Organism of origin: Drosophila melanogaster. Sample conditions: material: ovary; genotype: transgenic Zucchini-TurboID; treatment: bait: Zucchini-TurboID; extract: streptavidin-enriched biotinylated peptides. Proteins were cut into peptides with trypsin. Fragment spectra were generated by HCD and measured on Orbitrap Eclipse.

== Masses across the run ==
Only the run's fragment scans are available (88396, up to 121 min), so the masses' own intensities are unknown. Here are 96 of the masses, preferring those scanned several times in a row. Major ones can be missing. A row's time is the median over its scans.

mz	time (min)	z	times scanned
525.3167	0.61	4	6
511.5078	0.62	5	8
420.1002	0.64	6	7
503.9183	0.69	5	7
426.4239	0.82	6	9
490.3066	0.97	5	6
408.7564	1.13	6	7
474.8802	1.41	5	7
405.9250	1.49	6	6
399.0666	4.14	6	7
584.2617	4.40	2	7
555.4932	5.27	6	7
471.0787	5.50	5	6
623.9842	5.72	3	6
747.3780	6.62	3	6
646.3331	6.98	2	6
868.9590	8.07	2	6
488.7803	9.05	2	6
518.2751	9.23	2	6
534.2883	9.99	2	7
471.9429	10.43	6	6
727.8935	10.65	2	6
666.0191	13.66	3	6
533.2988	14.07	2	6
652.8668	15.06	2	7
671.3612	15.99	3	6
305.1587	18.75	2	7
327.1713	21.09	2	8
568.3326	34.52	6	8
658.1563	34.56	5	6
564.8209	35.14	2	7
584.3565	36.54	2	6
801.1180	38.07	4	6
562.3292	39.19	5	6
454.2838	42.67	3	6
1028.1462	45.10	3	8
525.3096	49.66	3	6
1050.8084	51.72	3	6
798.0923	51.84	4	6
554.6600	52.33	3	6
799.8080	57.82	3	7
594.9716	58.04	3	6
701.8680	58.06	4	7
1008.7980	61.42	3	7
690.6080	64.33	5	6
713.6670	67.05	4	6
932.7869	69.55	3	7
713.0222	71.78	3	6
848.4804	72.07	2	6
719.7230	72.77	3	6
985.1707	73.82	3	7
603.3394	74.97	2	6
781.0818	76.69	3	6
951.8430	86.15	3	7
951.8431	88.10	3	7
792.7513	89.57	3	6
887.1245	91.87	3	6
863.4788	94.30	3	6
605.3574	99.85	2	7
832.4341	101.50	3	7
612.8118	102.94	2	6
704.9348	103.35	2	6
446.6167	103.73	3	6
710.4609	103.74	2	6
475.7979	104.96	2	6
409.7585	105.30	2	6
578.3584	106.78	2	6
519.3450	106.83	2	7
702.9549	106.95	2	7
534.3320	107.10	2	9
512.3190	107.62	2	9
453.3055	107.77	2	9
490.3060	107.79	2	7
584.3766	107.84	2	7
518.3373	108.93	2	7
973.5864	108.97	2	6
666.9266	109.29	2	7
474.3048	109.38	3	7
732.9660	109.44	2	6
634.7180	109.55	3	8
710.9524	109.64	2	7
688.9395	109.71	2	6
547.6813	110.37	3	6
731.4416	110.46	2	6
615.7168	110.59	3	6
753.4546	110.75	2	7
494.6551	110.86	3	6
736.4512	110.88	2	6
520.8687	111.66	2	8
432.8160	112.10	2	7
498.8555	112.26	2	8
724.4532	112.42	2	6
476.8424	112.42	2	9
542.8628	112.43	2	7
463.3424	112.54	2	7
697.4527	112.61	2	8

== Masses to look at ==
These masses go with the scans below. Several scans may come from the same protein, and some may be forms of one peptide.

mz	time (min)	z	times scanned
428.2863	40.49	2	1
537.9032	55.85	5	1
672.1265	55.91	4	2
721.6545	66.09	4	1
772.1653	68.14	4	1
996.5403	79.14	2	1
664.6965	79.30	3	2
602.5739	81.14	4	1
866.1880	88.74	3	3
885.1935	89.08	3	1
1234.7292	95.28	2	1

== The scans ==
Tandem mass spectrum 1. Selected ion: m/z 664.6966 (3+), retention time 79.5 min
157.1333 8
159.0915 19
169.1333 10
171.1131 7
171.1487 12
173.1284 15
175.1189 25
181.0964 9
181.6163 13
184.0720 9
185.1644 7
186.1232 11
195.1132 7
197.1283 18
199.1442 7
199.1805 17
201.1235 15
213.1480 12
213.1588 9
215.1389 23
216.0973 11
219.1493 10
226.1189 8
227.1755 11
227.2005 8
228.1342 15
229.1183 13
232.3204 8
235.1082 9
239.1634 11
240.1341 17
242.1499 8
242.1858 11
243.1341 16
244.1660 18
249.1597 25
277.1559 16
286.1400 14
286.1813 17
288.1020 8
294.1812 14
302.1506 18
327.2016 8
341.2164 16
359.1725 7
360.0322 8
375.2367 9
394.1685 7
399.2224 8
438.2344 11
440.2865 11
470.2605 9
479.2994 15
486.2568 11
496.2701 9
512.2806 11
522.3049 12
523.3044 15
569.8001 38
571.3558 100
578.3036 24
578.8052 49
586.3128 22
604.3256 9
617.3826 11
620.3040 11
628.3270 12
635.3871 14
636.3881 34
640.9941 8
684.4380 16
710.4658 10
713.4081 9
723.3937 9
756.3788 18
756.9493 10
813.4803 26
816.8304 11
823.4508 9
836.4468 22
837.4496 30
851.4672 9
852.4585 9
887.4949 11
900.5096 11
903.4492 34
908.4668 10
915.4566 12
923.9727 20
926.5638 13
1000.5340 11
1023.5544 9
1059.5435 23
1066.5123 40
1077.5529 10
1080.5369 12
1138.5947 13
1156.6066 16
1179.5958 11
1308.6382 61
Peak labels:
m/z 175.1189: y1
m/z 286.1813: y5++
m/z 288.1020: b2
m/z 375.2367: y3
m/z 571.3558: y5
m/z 628.3270: b5
m/z 684.4380: y6
m/z 756.3788: b6
m/z 813.4803: y7
m/z 903.4492: b7
m/z 926.5638: y8
m/z 1066.5123: b8
m/z 1179.5958: b9
m/z 1308.6382: b10
Peptide: [Acetyl]-MNALRQFYLEIPVVTR - 99%
From: Derlin (Der-2, Q9VEU2)

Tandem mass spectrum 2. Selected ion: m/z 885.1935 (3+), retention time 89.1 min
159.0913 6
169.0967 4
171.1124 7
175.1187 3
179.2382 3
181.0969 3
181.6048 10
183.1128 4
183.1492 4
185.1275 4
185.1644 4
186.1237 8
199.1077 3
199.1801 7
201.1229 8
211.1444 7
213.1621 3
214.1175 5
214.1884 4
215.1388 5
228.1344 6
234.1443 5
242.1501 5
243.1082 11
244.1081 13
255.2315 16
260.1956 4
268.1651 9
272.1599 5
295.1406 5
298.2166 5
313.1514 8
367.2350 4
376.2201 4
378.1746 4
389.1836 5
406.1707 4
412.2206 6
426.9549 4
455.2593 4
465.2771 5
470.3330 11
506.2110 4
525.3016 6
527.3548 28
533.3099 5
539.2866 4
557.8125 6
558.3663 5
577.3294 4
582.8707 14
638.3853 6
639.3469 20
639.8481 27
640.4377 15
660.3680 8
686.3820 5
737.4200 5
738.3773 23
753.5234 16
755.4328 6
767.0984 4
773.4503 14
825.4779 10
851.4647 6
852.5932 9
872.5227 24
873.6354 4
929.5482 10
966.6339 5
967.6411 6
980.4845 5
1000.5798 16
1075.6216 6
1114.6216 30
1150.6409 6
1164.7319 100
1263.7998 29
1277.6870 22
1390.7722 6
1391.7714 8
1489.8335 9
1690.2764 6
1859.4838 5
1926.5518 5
Peak labels:
m/z 171.1124: int LG
m/z 181.0969: int PT-H2O
m/z 183.1492: int PL-CO
m/z 186.1237: int NV-CO
m/z 199.1077: int PT
m/z 211.1444: int PL
m/z 214.1175: int NV
m/z 228.1344: int VGA
m/z 243.1082: int GAN
m/z 260.1956: y2
m/z 268.1651: int LGP
m/z 295.1406: int PTN-H2O
m/z 313.1514: int PTN
m/z 376.2201: int YIV
m/z 406.1707: int GANY
m/z 412.2206: int VPTN
m/z 465.2771: b8++
m/z 470.3330: y4
m/z 525.3016: int PTNVL
m/z 527.3548: y5
m/z 557.8125: b10++
m/z 582.8707: y11++
m/z 638.3853: int PTNVLL
m/z 639.3469: b11++
m/z 639.8481: b11++ isotope
m/z 640.4377: y6
m/z 660.3680: b5
m/z 753.5234: y7
m/z 773.4503: b6
m/z 852.5932: y8
m/z 872.5227: b7
m/z 929.5482: b8
m/z 966.6339: y9
m/z 967.6411: y9 isotope
m/z 1000.5798: b9
m/z 1114.6216: b10
m/z 1164.7319: y11
m/z 1263.7998: y12
m/z 1277.6870: b11
m/z 1390.7722: b12
m/z 1391.7714: b12 isotope
m/z 1489.8335: b13
Peptide: K[Carbamidomethyl]LFDVLVGANYIVPTNVLLGPLIK - 45%; [Carbamidomethyl]-KLFDVLVGANYIVPTNVLLGPLIK - 30%
Localization is not certain.
From: Leucine-rich PPR motif-containing protein, mitochondrial (bsf, Q9VJ86), if the peptide is right

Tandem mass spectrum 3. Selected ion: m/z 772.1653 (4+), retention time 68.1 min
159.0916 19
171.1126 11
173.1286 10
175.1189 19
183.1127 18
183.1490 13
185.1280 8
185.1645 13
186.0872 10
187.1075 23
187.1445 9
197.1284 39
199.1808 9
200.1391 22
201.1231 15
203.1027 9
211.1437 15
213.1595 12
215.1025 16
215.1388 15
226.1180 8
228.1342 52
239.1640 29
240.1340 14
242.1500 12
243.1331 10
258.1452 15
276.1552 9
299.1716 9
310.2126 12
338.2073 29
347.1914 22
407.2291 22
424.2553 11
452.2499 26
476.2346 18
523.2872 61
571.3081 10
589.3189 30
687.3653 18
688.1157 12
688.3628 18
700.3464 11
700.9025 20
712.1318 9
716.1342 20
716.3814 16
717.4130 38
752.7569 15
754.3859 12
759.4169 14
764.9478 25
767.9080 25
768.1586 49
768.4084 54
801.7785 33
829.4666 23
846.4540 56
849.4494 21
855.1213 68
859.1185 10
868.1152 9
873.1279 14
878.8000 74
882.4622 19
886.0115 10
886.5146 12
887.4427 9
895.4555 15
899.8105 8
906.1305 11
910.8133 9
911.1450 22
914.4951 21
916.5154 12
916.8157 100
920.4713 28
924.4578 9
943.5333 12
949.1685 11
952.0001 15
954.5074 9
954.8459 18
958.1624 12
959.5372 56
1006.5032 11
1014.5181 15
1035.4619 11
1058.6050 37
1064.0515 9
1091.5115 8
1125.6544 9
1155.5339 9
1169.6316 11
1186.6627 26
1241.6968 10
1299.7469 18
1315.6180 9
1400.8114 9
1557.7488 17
Peak labels:
m/z 185.1645: int VI-CO
m/z 186.0872: int NA
m/z 187.1445: int TL-CO
m/z 197.1284: a2
m/z 200.1391: int LN-CO
m/z 213.1595: int VI
m/z 215.1388: int TL
m/z 228.1342: int LN
m/z 242.1500: int LQ
m/z 243.1331: int LE
m/z 258.1452: y2-H2O
m/z 276.1552: y2
m/z 299.1716: int LNA
m/z 310.2126: a3
m/z 338.2073: b3
m/z 347.1914: y3
m/z 424.2553: a4
m/z 452.2499: b4
m/z 476.2346: y4
m/z 523.2872: b5
m/z 571.3081: y5-H2O
m/z 589.3189: y5
m/z 700.9025: y12++
m/z 716.1342: y24++++
m/z 716.3814: y24++++ isotope
m/z 717.4130: y6
m/z 752.7569: y19+++
m/z 764.9478: y13++
m/z 767.9080: precursor-NH3++++
m/z 768.1586: precursor-NH3++++ isotope
m/z 768.4084: precursor-NH3++++ 2nd isotope
m/z 801.7785: y20+++
m/z 829.4666: y14++
m/z 846.4540: y7
m/z 855.1213: y21+++
m/z 878.8000: y22+++
m/z 886.0115: y15++
m/z 886.5146: y15++ isotope
m/z 916.8157: y23+++
m/z 954.5074: y24+++
m/z 954.8459: y24+++ isotope
m/z 959.5372: y8
m/z 1014.5181: b17++
m/z 1058.6050: y9
m/z 1064.0515: b18++
m/z 1169.6316: y10-NH3
m/z 1186.6627: y10
m/z 1299.7469: y11
m/z 1315.6180: b11
m/z 1557.7488: b13
Peptide: [Gln->pyro-Glu]-QLLNAC[Carbamidomethyl]FRSQNLEKTLQVIEKLEAEK - 99%
From: Leucine-rich PPR motif-containing protein, mitochondrial (bsf, Q9VJ86)

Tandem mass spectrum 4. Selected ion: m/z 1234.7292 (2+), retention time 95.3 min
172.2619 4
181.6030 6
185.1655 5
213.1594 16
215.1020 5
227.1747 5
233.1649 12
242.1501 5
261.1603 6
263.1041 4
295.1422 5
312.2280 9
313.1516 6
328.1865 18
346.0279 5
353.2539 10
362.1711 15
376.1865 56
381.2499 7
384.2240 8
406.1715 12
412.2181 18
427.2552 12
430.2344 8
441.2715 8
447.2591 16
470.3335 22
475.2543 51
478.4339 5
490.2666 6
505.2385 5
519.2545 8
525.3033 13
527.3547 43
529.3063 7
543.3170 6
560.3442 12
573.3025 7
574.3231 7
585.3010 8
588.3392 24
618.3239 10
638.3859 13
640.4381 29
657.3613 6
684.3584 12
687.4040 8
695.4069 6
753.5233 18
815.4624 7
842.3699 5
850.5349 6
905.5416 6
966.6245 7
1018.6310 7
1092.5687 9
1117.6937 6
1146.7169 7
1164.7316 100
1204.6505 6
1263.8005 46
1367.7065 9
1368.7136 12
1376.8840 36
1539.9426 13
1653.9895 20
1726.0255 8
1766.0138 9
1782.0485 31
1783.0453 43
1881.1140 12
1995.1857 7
Peak labels:
m/z 185.1655: int VL-CO
m/z 213.1594: int VL
m/z 215.1020: int DV
m/z 227.1747: int LL
m/z 233.1649: a2
m/z 261.1603: b2
m/z 263.1041: int FD
m/z 312.2280: int VLV
m/z 313.1516: int PTN
m/z 328.1865: int DVL
m/z 362.1711: int FDV
m/z 376.1865: b3
m/z 381.2499: int LLGP
m/z 406.1715: int GANY
m/z 412.2181: int VPTN
m/z 427.2552: int DVLV
m/z 447.2591: a4
m/z 470.3335: y4
m/z 475.2543: b4
m/z 490.2666: int NYIV
m/z 525.3033: int PTNVL
m/z 527.3547: y5
m/z 560.3442: a5
m/z 588.3392: b5
m/z 638.3859: int PTNVLL
m/z 640.4381: y6
m/z 687.4040: b6
m/z 753.5233: y7
m/z 815.4624: b8
m/z 966.6245: y9
m/z 1092.5687: b10
m/z 1146.7169: y11-H2O
m/z 1164.7316: y11
m/z 1263.8005: y12
m/z 1376.8840: y13
m/z 1539.9426: y14
m/z 1653.9895: y15
m/z 1782.0485: y17
m/z 1783.0453: y17 isotope
m/z 1881.1140: y18
Peptide: LFDVLVGANYIVPTNVLLGPLIK - 99%
From: Leucine-rich PPR motif-containing protein, mitochondrial (bsf, Q9VJ86)

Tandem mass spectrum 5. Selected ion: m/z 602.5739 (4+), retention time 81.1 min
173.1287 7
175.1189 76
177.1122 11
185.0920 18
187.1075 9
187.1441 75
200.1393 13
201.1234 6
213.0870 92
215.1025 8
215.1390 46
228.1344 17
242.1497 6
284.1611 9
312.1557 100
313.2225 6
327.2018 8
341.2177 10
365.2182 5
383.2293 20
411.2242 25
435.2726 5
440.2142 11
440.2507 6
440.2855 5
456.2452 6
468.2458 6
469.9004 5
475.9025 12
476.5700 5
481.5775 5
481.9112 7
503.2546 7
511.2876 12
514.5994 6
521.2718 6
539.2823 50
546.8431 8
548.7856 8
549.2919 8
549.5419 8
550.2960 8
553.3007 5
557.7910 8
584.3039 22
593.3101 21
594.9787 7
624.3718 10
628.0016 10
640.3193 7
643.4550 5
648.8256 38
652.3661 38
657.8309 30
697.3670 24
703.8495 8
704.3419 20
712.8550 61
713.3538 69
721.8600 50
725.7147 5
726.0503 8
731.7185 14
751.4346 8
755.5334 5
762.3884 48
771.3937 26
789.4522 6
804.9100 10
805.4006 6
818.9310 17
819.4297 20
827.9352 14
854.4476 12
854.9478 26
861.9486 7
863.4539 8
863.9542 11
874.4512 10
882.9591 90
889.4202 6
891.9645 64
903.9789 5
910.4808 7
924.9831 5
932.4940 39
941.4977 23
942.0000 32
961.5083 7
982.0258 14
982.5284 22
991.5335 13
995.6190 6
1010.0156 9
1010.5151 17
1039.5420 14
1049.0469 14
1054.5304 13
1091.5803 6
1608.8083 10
Peak labels:
m/z 175.1189: y1
m/z 185.0920: int PD-CO
m/z 187.1075: int DV-CO
m/z 187.1441: a2
m/z 200.1393: int VQ-CO
m/z 213.0870: int PD
m/z 215.1025: int DV
m/z 215.1390: b2
m/z 228.1344: int VQ
m/z 242.1497: int GAI
m/z 312.1557: int PDV
m/z 327.2018: int VVGA
m/z 341.2177: int IVQ
m/z 411.2242: int PDVV
m/z 468.2458: int PDVVG
m/z 481.5775: y11+++
m/z 481.9112: y11+++ isotope
m/z 514.5994: y12+++
m/z 539.2823: int PDVVGA
m/z 548.7856: y8-H2O++
m/z 549.2919: y8-H2O++ isotope
m/z 557.7910: y8++
m/z 584.3039: y9-H2O++
m/z 593.3101: y9++
m/z 594.9787: y15+++
m/z 628.0016: y16+++
m/z 648.8256: y10-H2O++
m/z 657.8309: y10++
m/z 712.8550: y11-H2O++
m/z 713.3538: y11-NH3++
m/z 721.8600: y11++
m/z 731.7185: y19+++
m/z 762.3884: y12-H2O++
m/z 771.3937: y12++
m/z 818.9310: y13-H2O++
m/z 819.4297: y13-NH3++
m/z 827.9352: y13++
m/z 854.4476: y14-H2O++
m/z 854.9478: y14-NH3++
m/z 863.4539: y14++
m/z 863.9542: y14++ isotope
m/z 882.9591: y15-H2O++
m/z 891.9645: y15++
m/z 932.4940: y16-H2O++
m/z 941.4977: y16++
m/z 942.0000: y16++ isotope
m/z 982.0258: y17-H2O++
m/z 982.5284: y17-NH3++
m/z 1039.5420: y18-H2O++
Peptide: ITPDVVGAIVQEATTYFRRDR - 99%
From: Leucine-rich PPR motif-containing protein, mitochondrial (bsf, Q9VJ86)

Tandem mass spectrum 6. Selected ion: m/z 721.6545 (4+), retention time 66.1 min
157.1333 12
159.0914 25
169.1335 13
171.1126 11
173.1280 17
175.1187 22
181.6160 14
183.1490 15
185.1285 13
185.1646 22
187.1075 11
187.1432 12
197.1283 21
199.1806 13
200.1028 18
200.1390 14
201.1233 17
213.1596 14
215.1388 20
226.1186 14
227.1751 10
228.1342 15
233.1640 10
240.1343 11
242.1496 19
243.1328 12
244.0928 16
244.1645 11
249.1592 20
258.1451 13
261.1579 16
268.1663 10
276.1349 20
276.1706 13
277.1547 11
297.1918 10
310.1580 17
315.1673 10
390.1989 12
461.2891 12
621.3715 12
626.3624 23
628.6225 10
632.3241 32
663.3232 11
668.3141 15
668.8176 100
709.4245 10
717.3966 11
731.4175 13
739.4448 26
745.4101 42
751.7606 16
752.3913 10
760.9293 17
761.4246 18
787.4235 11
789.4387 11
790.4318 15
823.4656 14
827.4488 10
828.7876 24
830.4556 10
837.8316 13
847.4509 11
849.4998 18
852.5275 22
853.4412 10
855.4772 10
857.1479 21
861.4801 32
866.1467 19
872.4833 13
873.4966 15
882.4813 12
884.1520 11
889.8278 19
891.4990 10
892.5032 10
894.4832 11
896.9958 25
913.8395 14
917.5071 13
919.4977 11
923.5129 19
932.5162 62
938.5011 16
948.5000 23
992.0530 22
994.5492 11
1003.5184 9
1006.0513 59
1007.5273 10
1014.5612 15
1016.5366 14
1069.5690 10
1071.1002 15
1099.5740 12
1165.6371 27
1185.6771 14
Peak labels:
m/z 171.1126: b2
m/z 261.1579: y2
m/z 390.1989: y3
m/z 626.3624: b6
m/z 632.3241: y5
m/z 717.3966: precursor-NH3++++
m/z 739.4448: b7
m/z 745.4101: y6
m/z 852.5275: b8
m/z 861.4801: b15++
m/z 873.4966: y7
m/z 896.9958: b16++
m/z 923.5129: b17-H2O++
m/z 932.5162: b17++
m/z 1006.0513: b18++
m/z 1007.5273: y17-H2O++
m/z 1016.5366: y17++
Peptide: AVRLADLLLQEERVDAAFKILEENK - 99%
From: Leucine-rich PPR motif-containing protein, mitochondrial (bsf, Q9VJ86)

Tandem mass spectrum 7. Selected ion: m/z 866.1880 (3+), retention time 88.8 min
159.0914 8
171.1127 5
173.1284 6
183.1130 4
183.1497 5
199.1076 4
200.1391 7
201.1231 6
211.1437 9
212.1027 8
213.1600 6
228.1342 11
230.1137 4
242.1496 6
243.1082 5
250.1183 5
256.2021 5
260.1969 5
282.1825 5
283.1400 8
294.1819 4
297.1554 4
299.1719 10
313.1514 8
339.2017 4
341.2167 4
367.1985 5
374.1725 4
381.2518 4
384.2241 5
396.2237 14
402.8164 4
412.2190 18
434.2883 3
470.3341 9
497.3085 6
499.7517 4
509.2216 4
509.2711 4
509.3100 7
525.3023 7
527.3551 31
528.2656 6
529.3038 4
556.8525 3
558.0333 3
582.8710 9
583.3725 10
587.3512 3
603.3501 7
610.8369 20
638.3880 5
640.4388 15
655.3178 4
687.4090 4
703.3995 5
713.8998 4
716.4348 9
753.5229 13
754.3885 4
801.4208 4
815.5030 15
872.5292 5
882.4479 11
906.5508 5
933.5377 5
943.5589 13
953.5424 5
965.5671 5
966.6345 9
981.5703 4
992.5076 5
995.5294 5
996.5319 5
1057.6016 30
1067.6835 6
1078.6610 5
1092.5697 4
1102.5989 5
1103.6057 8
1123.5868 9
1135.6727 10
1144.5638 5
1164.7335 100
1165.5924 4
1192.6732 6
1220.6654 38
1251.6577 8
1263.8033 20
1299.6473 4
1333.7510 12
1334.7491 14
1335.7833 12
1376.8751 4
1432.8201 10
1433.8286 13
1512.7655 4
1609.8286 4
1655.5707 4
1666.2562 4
Compared with scan 4, the neutral mass is about 128.10 Da heavier. Recurring here: scan 4's y4, y5, y6, y7, y9, y11, y12 and y13. Moved by the same mass: that scan's b4 to 603.3501 (b5 here), b5 to 716.4348 (b6 here), b6 to 815.5030 (b7 here), b8 to 943.5589 (b9 here), b10 to 1220.6654 (b11 here).
Peak labels:
m/z 171.1127: int LG
m/z 183.1497: int PL-CO
m/z 199.1076: int PT
m/z 211.1437: int PL
m/z 213.1600: int VL
m/z 228.1342: int VGA
m/z 243.1082: int GAN
m/z 260.1969: y2
m/z 313.1514: int PTN
m/z 341.2167: int LVGA
m/z 381.2518: int LLGP
m/z 412.2190: int VPTN
m/z 470.3341: y4
m/z 525.3023: int PTNVL
m/z 527.3551: y5
m/z 529.3038: b10++
m/z 582.8710: y11++
m/z 583.3725: y11++ isotope
m/z 603.3501: b5
m/z 610.8369: b11++
m/z 638.3880: int PTNVLL
m/z 640.4388: y6
m/z 716.4348: b6
m/z 753.5229: y7
m/z 815.5030: b7
m/z 872.5292: b8
m/z 943.5589: b9
m/z 966.6345: y9
m/z 1057.6016: b10
m/z 1067.6835: y10
m/z 1164.7335: y11
m/z 1192.6732: a11
m/z 1220.6654: b11
m/z 1263.8033: y12
m/z 1333.7510: b12
m/z 1334.7491: b12 isotope
m/z 1376.8751: y13
m/z 1432.8201: b13
m/z 1433.8286: b13 isotope
Peptide: KLFDVLVGANYIVPTNVLLGPLIK - 99%
From: Leucine-rich PPR motif-containing protein, mitochondrial (bsf, Q9VJ86)

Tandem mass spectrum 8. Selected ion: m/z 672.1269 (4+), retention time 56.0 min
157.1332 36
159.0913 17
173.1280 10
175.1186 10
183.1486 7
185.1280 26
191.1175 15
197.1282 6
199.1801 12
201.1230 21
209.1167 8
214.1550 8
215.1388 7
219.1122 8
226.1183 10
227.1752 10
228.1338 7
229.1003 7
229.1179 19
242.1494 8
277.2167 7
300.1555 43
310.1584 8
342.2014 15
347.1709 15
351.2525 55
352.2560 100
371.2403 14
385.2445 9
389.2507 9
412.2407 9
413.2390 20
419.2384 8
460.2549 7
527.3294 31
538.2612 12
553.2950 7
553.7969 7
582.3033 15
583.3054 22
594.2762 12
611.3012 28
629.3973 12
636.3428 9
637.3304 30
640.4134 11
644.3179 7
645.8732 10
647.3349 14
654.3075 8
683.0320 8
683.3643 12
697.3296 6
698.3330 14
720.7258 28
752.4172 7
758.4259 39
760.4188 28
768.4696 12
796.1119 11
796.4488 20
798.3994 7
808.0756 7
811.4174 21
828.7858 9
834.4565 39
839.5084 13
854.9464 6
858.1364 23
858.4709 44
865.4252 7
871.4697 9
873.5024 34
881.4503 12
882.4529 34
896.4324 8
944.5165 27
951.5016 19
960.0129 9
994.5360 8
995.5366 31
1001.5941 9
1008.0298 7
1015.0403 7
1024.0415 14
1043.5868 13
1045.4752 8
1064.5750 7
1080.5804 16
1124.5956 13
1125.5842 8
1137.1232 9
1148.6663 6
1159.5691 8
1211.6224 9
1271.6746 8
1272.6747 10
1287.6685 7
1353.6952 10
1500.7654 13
Peak labels:
m/z 157.1332: a2
m/z 185.1280: b2
m/z 300.1555: b3
m/z 342.2014: int DLL
m/z 371.2403: y3-H2O
m/z 385.2445: a4
m/z 389.2507: y3
m/z 413.2390: b4
m/z 645.8732: y11++
m/z 647.3349: y5
m/z 683.0320: y17+++
m/z 683.3643: y17+++ isotope
m/z 720.7258: y18+++
m/z 758.4259: y19+++
m/z 760.4188: y6
m/z 796.1119: y20+++
m/z 796.4488: y20+++ isotope
m/z 834.4565: y21+++
m/z 858.1364: y22+++
m/z 858.4709: y22+++ isotope
m/z 873.5024: y7
m/z 951.5016: y16-NH3++
m/z 960.0129: y16++
m/z 1001.5941: y8
m/z 1015.0403: y17-H2O++
m/z 1024.0415: y17++
m/z 1080.5804: y18++
m/z 1137.1232: y19++
m/z 1148.6663: y9
Peptide: LADLLLQEERVDAAFKILEENKK - 99%
From: Leucine-rich PPR motif-containing protein, mitochondrial (bsf, Q9VJ86)

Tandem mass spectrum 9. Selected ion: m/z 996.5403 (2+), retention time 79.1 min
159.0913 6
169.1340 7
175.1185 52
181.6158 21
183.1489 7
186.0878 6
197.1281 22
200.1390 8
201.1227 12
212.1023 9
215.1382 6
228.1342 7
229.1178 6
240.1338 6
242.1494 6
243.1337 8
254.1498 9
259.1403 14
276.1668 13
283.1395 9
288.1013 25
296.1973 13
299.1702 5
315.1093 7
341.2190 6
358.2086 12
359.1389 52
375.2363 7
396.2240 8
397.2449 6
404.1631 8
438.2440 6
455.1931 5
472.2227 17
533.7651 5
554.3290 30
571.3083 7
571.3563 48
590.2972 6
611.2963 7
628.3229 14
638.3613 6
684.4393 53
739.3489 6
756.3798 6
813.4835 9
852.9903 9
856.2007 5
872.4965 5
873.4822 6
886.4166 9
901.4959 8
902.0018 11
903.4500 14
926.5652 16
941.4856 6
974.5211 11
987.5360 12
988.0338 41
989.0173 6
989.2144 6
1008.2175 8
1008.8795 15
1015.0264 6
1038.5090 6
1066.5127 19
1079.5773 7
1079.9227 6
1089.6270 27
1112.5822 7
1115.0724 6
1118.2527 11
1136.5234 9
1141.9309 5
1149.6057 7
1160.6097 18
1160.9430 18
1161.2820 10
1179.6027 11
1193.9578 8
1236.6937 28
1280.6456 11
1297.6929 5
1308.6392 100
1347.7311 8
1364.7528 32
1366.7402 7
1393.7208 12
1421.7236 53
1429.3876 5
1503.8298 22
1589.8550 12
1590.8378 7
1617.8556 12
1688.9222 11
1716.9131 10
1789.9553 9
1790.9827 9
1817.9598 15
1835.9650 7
The same neutral mass as scan 1, at another charge and at about the same time. The peaks in common include scan 1's b9, b10, y1, y3, y5, y6, y7 and y8.
Peak labels:
m/z 169.1340: int PV-CO
m/z 175.1185: y1
m/z 186.0878: int NA
m/z 197.1281: int PV
m/z 201.1227: int VT
m/z 215.1382: int LE-CO
m/z 243.1337: int LE
m/z 259.1403: y2-NH3
m/z 276.1668: y2
m/z 288.1013: b2
m/z 296.1973: int PVV
m/z 299.1702: int NAL
m/z 358.2086: y3-NH3
m/z 359.1389: b3
m/z 375.2363: y3
m/z 397.2449: int PVVT
m/z 455.1931: b4-NH3
m/z 472.2227: b4
m/z 533.7651: b8++
m/z 554.3290: y5-NH3
m/z 571.3563: y5
m/z 590.2972: b9++
m/z 611.2963: b5-NH3
m/z 628.3229: b5
m/z 684.4393: y6
m/z 739.3489: b6-NH3
m/z 756.3798: b6
m/z 813.4835: y7
m/z 852.9903: y14++
m/z 886.4166: b7-NH3
m/z 901.4959: y15-NH3++
m/z 902.0018: y15-NH3++ isotope
m/z 903.4500: b7
m/z 926.5652: y8
m/z 987.5360: precursor-H2O++
m/z 988.0338: precursor-NH3++
m/z 1066.5127: b8
m/z 1089.6270: y9
m/z 1179.6027: b9
m/z 1236.6937: y10
m/z 1280.6456: a10
m/z 1308.6392: b10
m/z 1347.7311: y11-NH3
m/z 1364.7528: y11
m/z 1393.7208: a11
m/z 1421.7236: b11
m/z 1503.8298: y12-NH3
m/z 1589.8550: a13
m/z 1617.8556: b13
m/z 1688.9222: a14
m/z 1716.9131: b14
m/z 1789.9553: a15
m/z 1817.9598: b15
Peptide: [Acetyl]-MNALRQFYLEIPVVTR - 99%
From: Derlin (Der-2, Q9VEU2)

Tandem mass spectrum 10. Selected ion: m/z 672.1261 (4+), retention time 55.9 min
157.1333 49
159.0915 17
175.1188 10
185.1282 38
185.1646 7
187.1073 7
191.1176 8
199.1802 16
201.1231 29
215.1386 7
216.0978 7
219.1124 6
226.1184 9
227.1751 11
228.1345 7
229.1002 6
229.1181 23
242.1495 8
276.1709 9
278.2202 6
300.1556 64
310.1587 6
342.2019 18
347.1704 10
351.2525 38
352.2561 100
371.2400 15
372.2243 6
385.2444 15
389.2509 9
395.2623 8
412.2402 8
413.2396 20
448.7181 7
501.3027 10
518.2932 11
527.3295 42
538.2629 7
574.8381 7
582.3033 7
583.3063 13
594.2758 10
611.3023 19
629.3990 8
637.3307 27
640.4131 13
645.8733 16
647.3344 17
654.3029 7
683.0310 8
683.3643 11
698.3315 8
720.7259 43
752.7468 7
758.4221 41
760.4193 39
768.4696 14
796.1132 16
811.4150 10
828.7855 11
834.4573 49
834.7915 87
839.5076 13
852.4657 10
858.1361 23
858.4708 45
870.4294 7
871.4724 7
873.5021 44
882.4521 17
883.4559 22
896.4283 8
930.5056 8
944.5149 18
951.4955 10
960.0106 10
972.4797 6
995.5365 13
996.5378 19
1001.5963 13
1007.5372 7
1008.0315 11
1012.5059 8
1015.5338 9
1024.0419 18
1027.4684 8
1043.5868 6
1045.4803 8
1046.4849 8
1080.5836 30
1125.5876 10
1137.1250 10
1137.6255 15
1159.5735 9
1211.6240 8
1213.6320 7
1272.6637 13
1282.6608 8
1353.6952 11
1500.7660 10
The same precursor as scan 8 and at about the same time. The peaks in common include that scan's y17+++, y18++, y18+++, y19++, y19+++, y20+++, y21+++ and y22+++.
Peak labels:
m/z 157.1333: a2
m/z 185.1282: b2
m/z 300.1556: b3
m/z 342.2019: int DLL
m/z 371.2400: y3-H2O
m/z 372.2243: y3-NH3
m/z 385.2444: a4
m/z 389.2509: y3
m/z 413.2396: b4
m/z 501.3027: y8++
m/z 518.2932: y4
m/z 574.8381: y9++
m/z 645.8733: y11++
m/z 647.3344: y5
m/z 683.0310: y17+++
m/z 683.3643: y17+++ isotope
m/z 720.7259: y18+++
m/z 758.4221: y19+++
m/z 760.4193: y6
m/z 796.1132: y20+++
m/z 834.4573: y21+++
m/z 834.7915: y21+++ isotope
m/z 858.1361: y22+++
m/z 858.4708: y22+++ isotope
m/z 873.5021: y7
m/z 951.4955: y16-NH3++
m/z 960.0106: y16++
m/z 1001.5963: y8
m/z 1007.5372: b9-H2O
m/z 1015.5338: y17-NH3++
m/z 1024.0419: y17++
m/z 1080.5836: y18++
m/z 1137.1250: y19++
m/z 1137.6255: y19++ isotope
Peptide: LADLLLQEERVDAAFKILEENKK - 99%
From: Leucine-rich PPR motif-containing protein, mitochondrial (bsf, Q9VJ86)

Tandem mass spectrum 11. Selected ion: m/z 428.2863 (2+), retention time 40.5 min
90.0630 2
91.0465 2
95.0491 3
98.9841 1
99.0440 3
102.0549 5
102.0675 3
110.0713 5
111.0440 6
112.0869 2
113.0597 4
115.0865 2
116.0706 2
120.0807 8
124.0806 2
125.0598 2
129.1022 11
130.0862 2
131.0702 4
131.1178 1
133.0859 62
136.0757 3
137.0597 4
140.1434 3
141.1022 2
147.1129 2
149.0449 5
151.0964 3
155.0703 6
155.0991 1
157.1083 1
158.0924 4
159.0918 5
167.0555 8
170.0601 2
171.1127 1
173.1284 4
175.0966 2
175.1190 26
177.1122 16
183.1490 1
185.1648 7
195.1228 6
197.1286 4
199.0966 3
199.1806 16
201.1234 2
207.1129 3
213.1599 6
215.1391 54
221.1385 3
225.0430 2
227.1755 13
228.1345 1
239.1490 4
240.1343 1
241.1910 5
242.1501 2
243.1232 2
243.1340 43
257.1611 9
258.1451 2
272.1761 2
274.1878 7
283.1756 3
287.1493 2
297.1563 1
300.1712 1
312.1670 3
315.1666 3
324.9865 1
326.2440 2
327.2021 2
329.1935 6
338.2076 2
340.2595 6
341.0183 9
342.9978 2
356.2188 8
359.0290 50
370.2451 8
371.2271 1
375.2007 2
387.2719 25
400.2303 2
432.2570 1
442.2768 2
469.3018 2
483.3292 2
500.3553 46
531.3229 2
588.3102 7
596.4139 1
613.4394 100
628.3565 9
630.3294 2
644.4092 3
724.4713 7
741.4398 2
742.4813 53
Peak labels:
m/z 102.0549: immonium E
m/z 112.0869: immonium R-NH3
m/z 157.1083: y1-H2O
m/z 158.0924: y1-NH3
m/z 175.1190: y1
m/z 199.1806: a2
m/z 227.1755: b2
m/z 257.1611: y2-NH3
m/z 274.1878: y2
m/z 326.2440: int LLV
m/z 338.2076: b3-H2O
m/z 356.2188: b3
m/z 370.2451: y3-NH3
m/z 387.2719: y3
m/z 469.3018: b4
m/z 483.3292: y4-NH3
m/z 500.3553: y4
m/z 724.4713: y6-H2O
m/z 742.4813: y6
Peptide: LIELLVR - 95%
From: Leucine-rich PPR motif-containing protein, mitochondrial (bsf, Q9VJ86)

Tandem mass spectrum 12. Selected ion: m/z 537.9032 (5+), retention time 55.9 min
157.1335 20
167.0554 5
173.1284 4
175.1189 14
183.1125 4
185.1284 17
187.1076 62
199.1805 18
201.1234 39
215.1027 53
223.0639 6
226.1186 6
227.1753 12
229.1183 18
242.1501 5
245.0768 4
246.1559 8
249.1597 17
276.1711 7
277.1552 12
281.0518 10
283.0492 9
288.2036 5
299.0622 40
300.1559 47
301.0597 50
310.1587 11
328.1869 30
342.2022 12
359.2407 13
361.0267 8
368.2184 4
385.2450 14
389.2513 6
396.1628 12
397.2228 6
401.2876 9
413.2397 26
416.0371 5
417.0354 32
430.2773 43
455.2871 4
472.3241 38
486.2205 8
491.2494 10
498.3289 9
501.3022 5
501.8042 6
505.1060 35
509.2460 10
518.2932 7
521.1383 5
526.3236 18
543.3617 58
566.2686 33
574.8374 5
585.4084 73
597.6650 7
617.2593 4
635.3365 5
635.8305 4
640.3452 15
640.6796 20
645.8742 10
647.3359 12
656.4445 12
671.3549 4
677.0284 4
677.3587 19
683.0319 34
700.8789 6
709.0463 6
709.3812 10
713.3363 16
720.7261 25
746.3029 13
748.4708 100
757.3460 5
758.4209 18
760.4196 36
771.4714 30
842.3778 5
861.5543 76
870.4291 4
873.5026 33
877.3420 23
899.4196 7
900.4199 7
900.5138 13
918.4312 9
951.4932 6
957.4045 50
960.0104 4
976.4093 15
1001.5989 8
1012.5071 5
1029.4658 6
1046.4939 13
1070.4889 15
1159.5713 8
Same neutral mass as scan 8, at another charge and at about the same time. Recurring here: that scan's y6, y7, y8, y11++, y16++, y17+++, y18+++ and y19+++.
Peak labels:
m/z 157.1335: a2
m/z 185.1284: b2
m/z 300.1559: b3
m/z 385.2450: a4
m/z 389.2513: y3
m/z 413.2397: b4
m/z 498.3289: a5
m/z 501.3022: y8++
m/z 501.8042: y8++ isotope
m/z 518.2932: y4
m/z 526.3236: b5
m/z 574.8374: y9++
m/z 640.3452: y16+++
m/z 640.6796: y16+++ isotope
m/z 645.8742: y11++
m/z 647.3359: y5
m/z 683.0319: y17+++
m/z 720.7261: y18+++
m/z 758.4209: y19+++
m/z 760.4196: y6
m/z 873.5026: y7
m/z 951.4932: y16-NH3++
m/z 960.0104: y16++
m/z 1001.5989: y8
Peptide: LADLLLQEERVDAAFKILEENKK - 99%
From: Leucine-rich PPR motif-containing protein, mitochondrial (bsf, Q9VJ86)
Probably mixed in: HSGNIGFEDILAIAR (3+), giving y1 175.1189, y2 246.1559, y3 359.2407, b4 396.1628, y4 430.2773, b5 509.2460, y5 543.3617, b6 566.2686, y6 656.4445, b7 713.3363, y7 771.4714, b8 842.3778, y8 900.5138, b9 957.4045, b10 1070.4889

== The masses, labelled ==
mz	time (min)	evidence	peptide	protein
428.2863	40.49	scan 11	LIELLVR	bsf
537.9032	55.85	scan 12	LADLLLQEERVDAAFKILEENKK	bsf
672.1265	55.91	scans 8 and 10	LADLLLQEERVDAAFKILEENKK	bsf
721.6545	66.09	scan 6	AVRLADLLLQEERVDAAFKILEENK	bsf
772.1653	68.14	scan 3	[Gln->pyro-Glu]-QLLNAC[Carbamidomethyl]FRSQNLEKTLQVIEKLEAEK	bsf
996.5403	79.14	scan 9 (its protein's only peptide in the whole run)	[Acetyl]-MNALRQFYLEIPVVTR	Der-2 (rests on one peptide)
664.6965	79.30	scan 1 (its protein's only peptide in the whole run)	[Acetyl]-MNALRQFYLEIPVVTR	Der-2 (rests on one peptide)
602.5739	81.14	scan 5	ITPDVVGAIVQEATTYFRRDR	bsf
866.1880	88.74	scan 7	KLFDVLVGANYIVPTNVLLGPLIK	bsf
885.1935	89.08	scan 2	K[Carbamidomethyl]LFDVLVGANYIVPTNVLLGPLIK (only a guess)	bsf, if the peptide is right
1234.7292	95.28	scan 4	LFDVLVGANYIVPTNVLLGPLIK	bsf

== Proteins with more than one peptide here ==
- Scans 3, 4, 5, 6, 7, 8, 10, 11 and 12: 7 peptides of Leucine-rich PPR motif-containing protein, mitochondrial (bsf, Q9VJ86). These scans cover residues 569-589, 680-705, 750-775, 810-833 and 1108-1114 of its 1412 residues. Scan 2 may belong here too.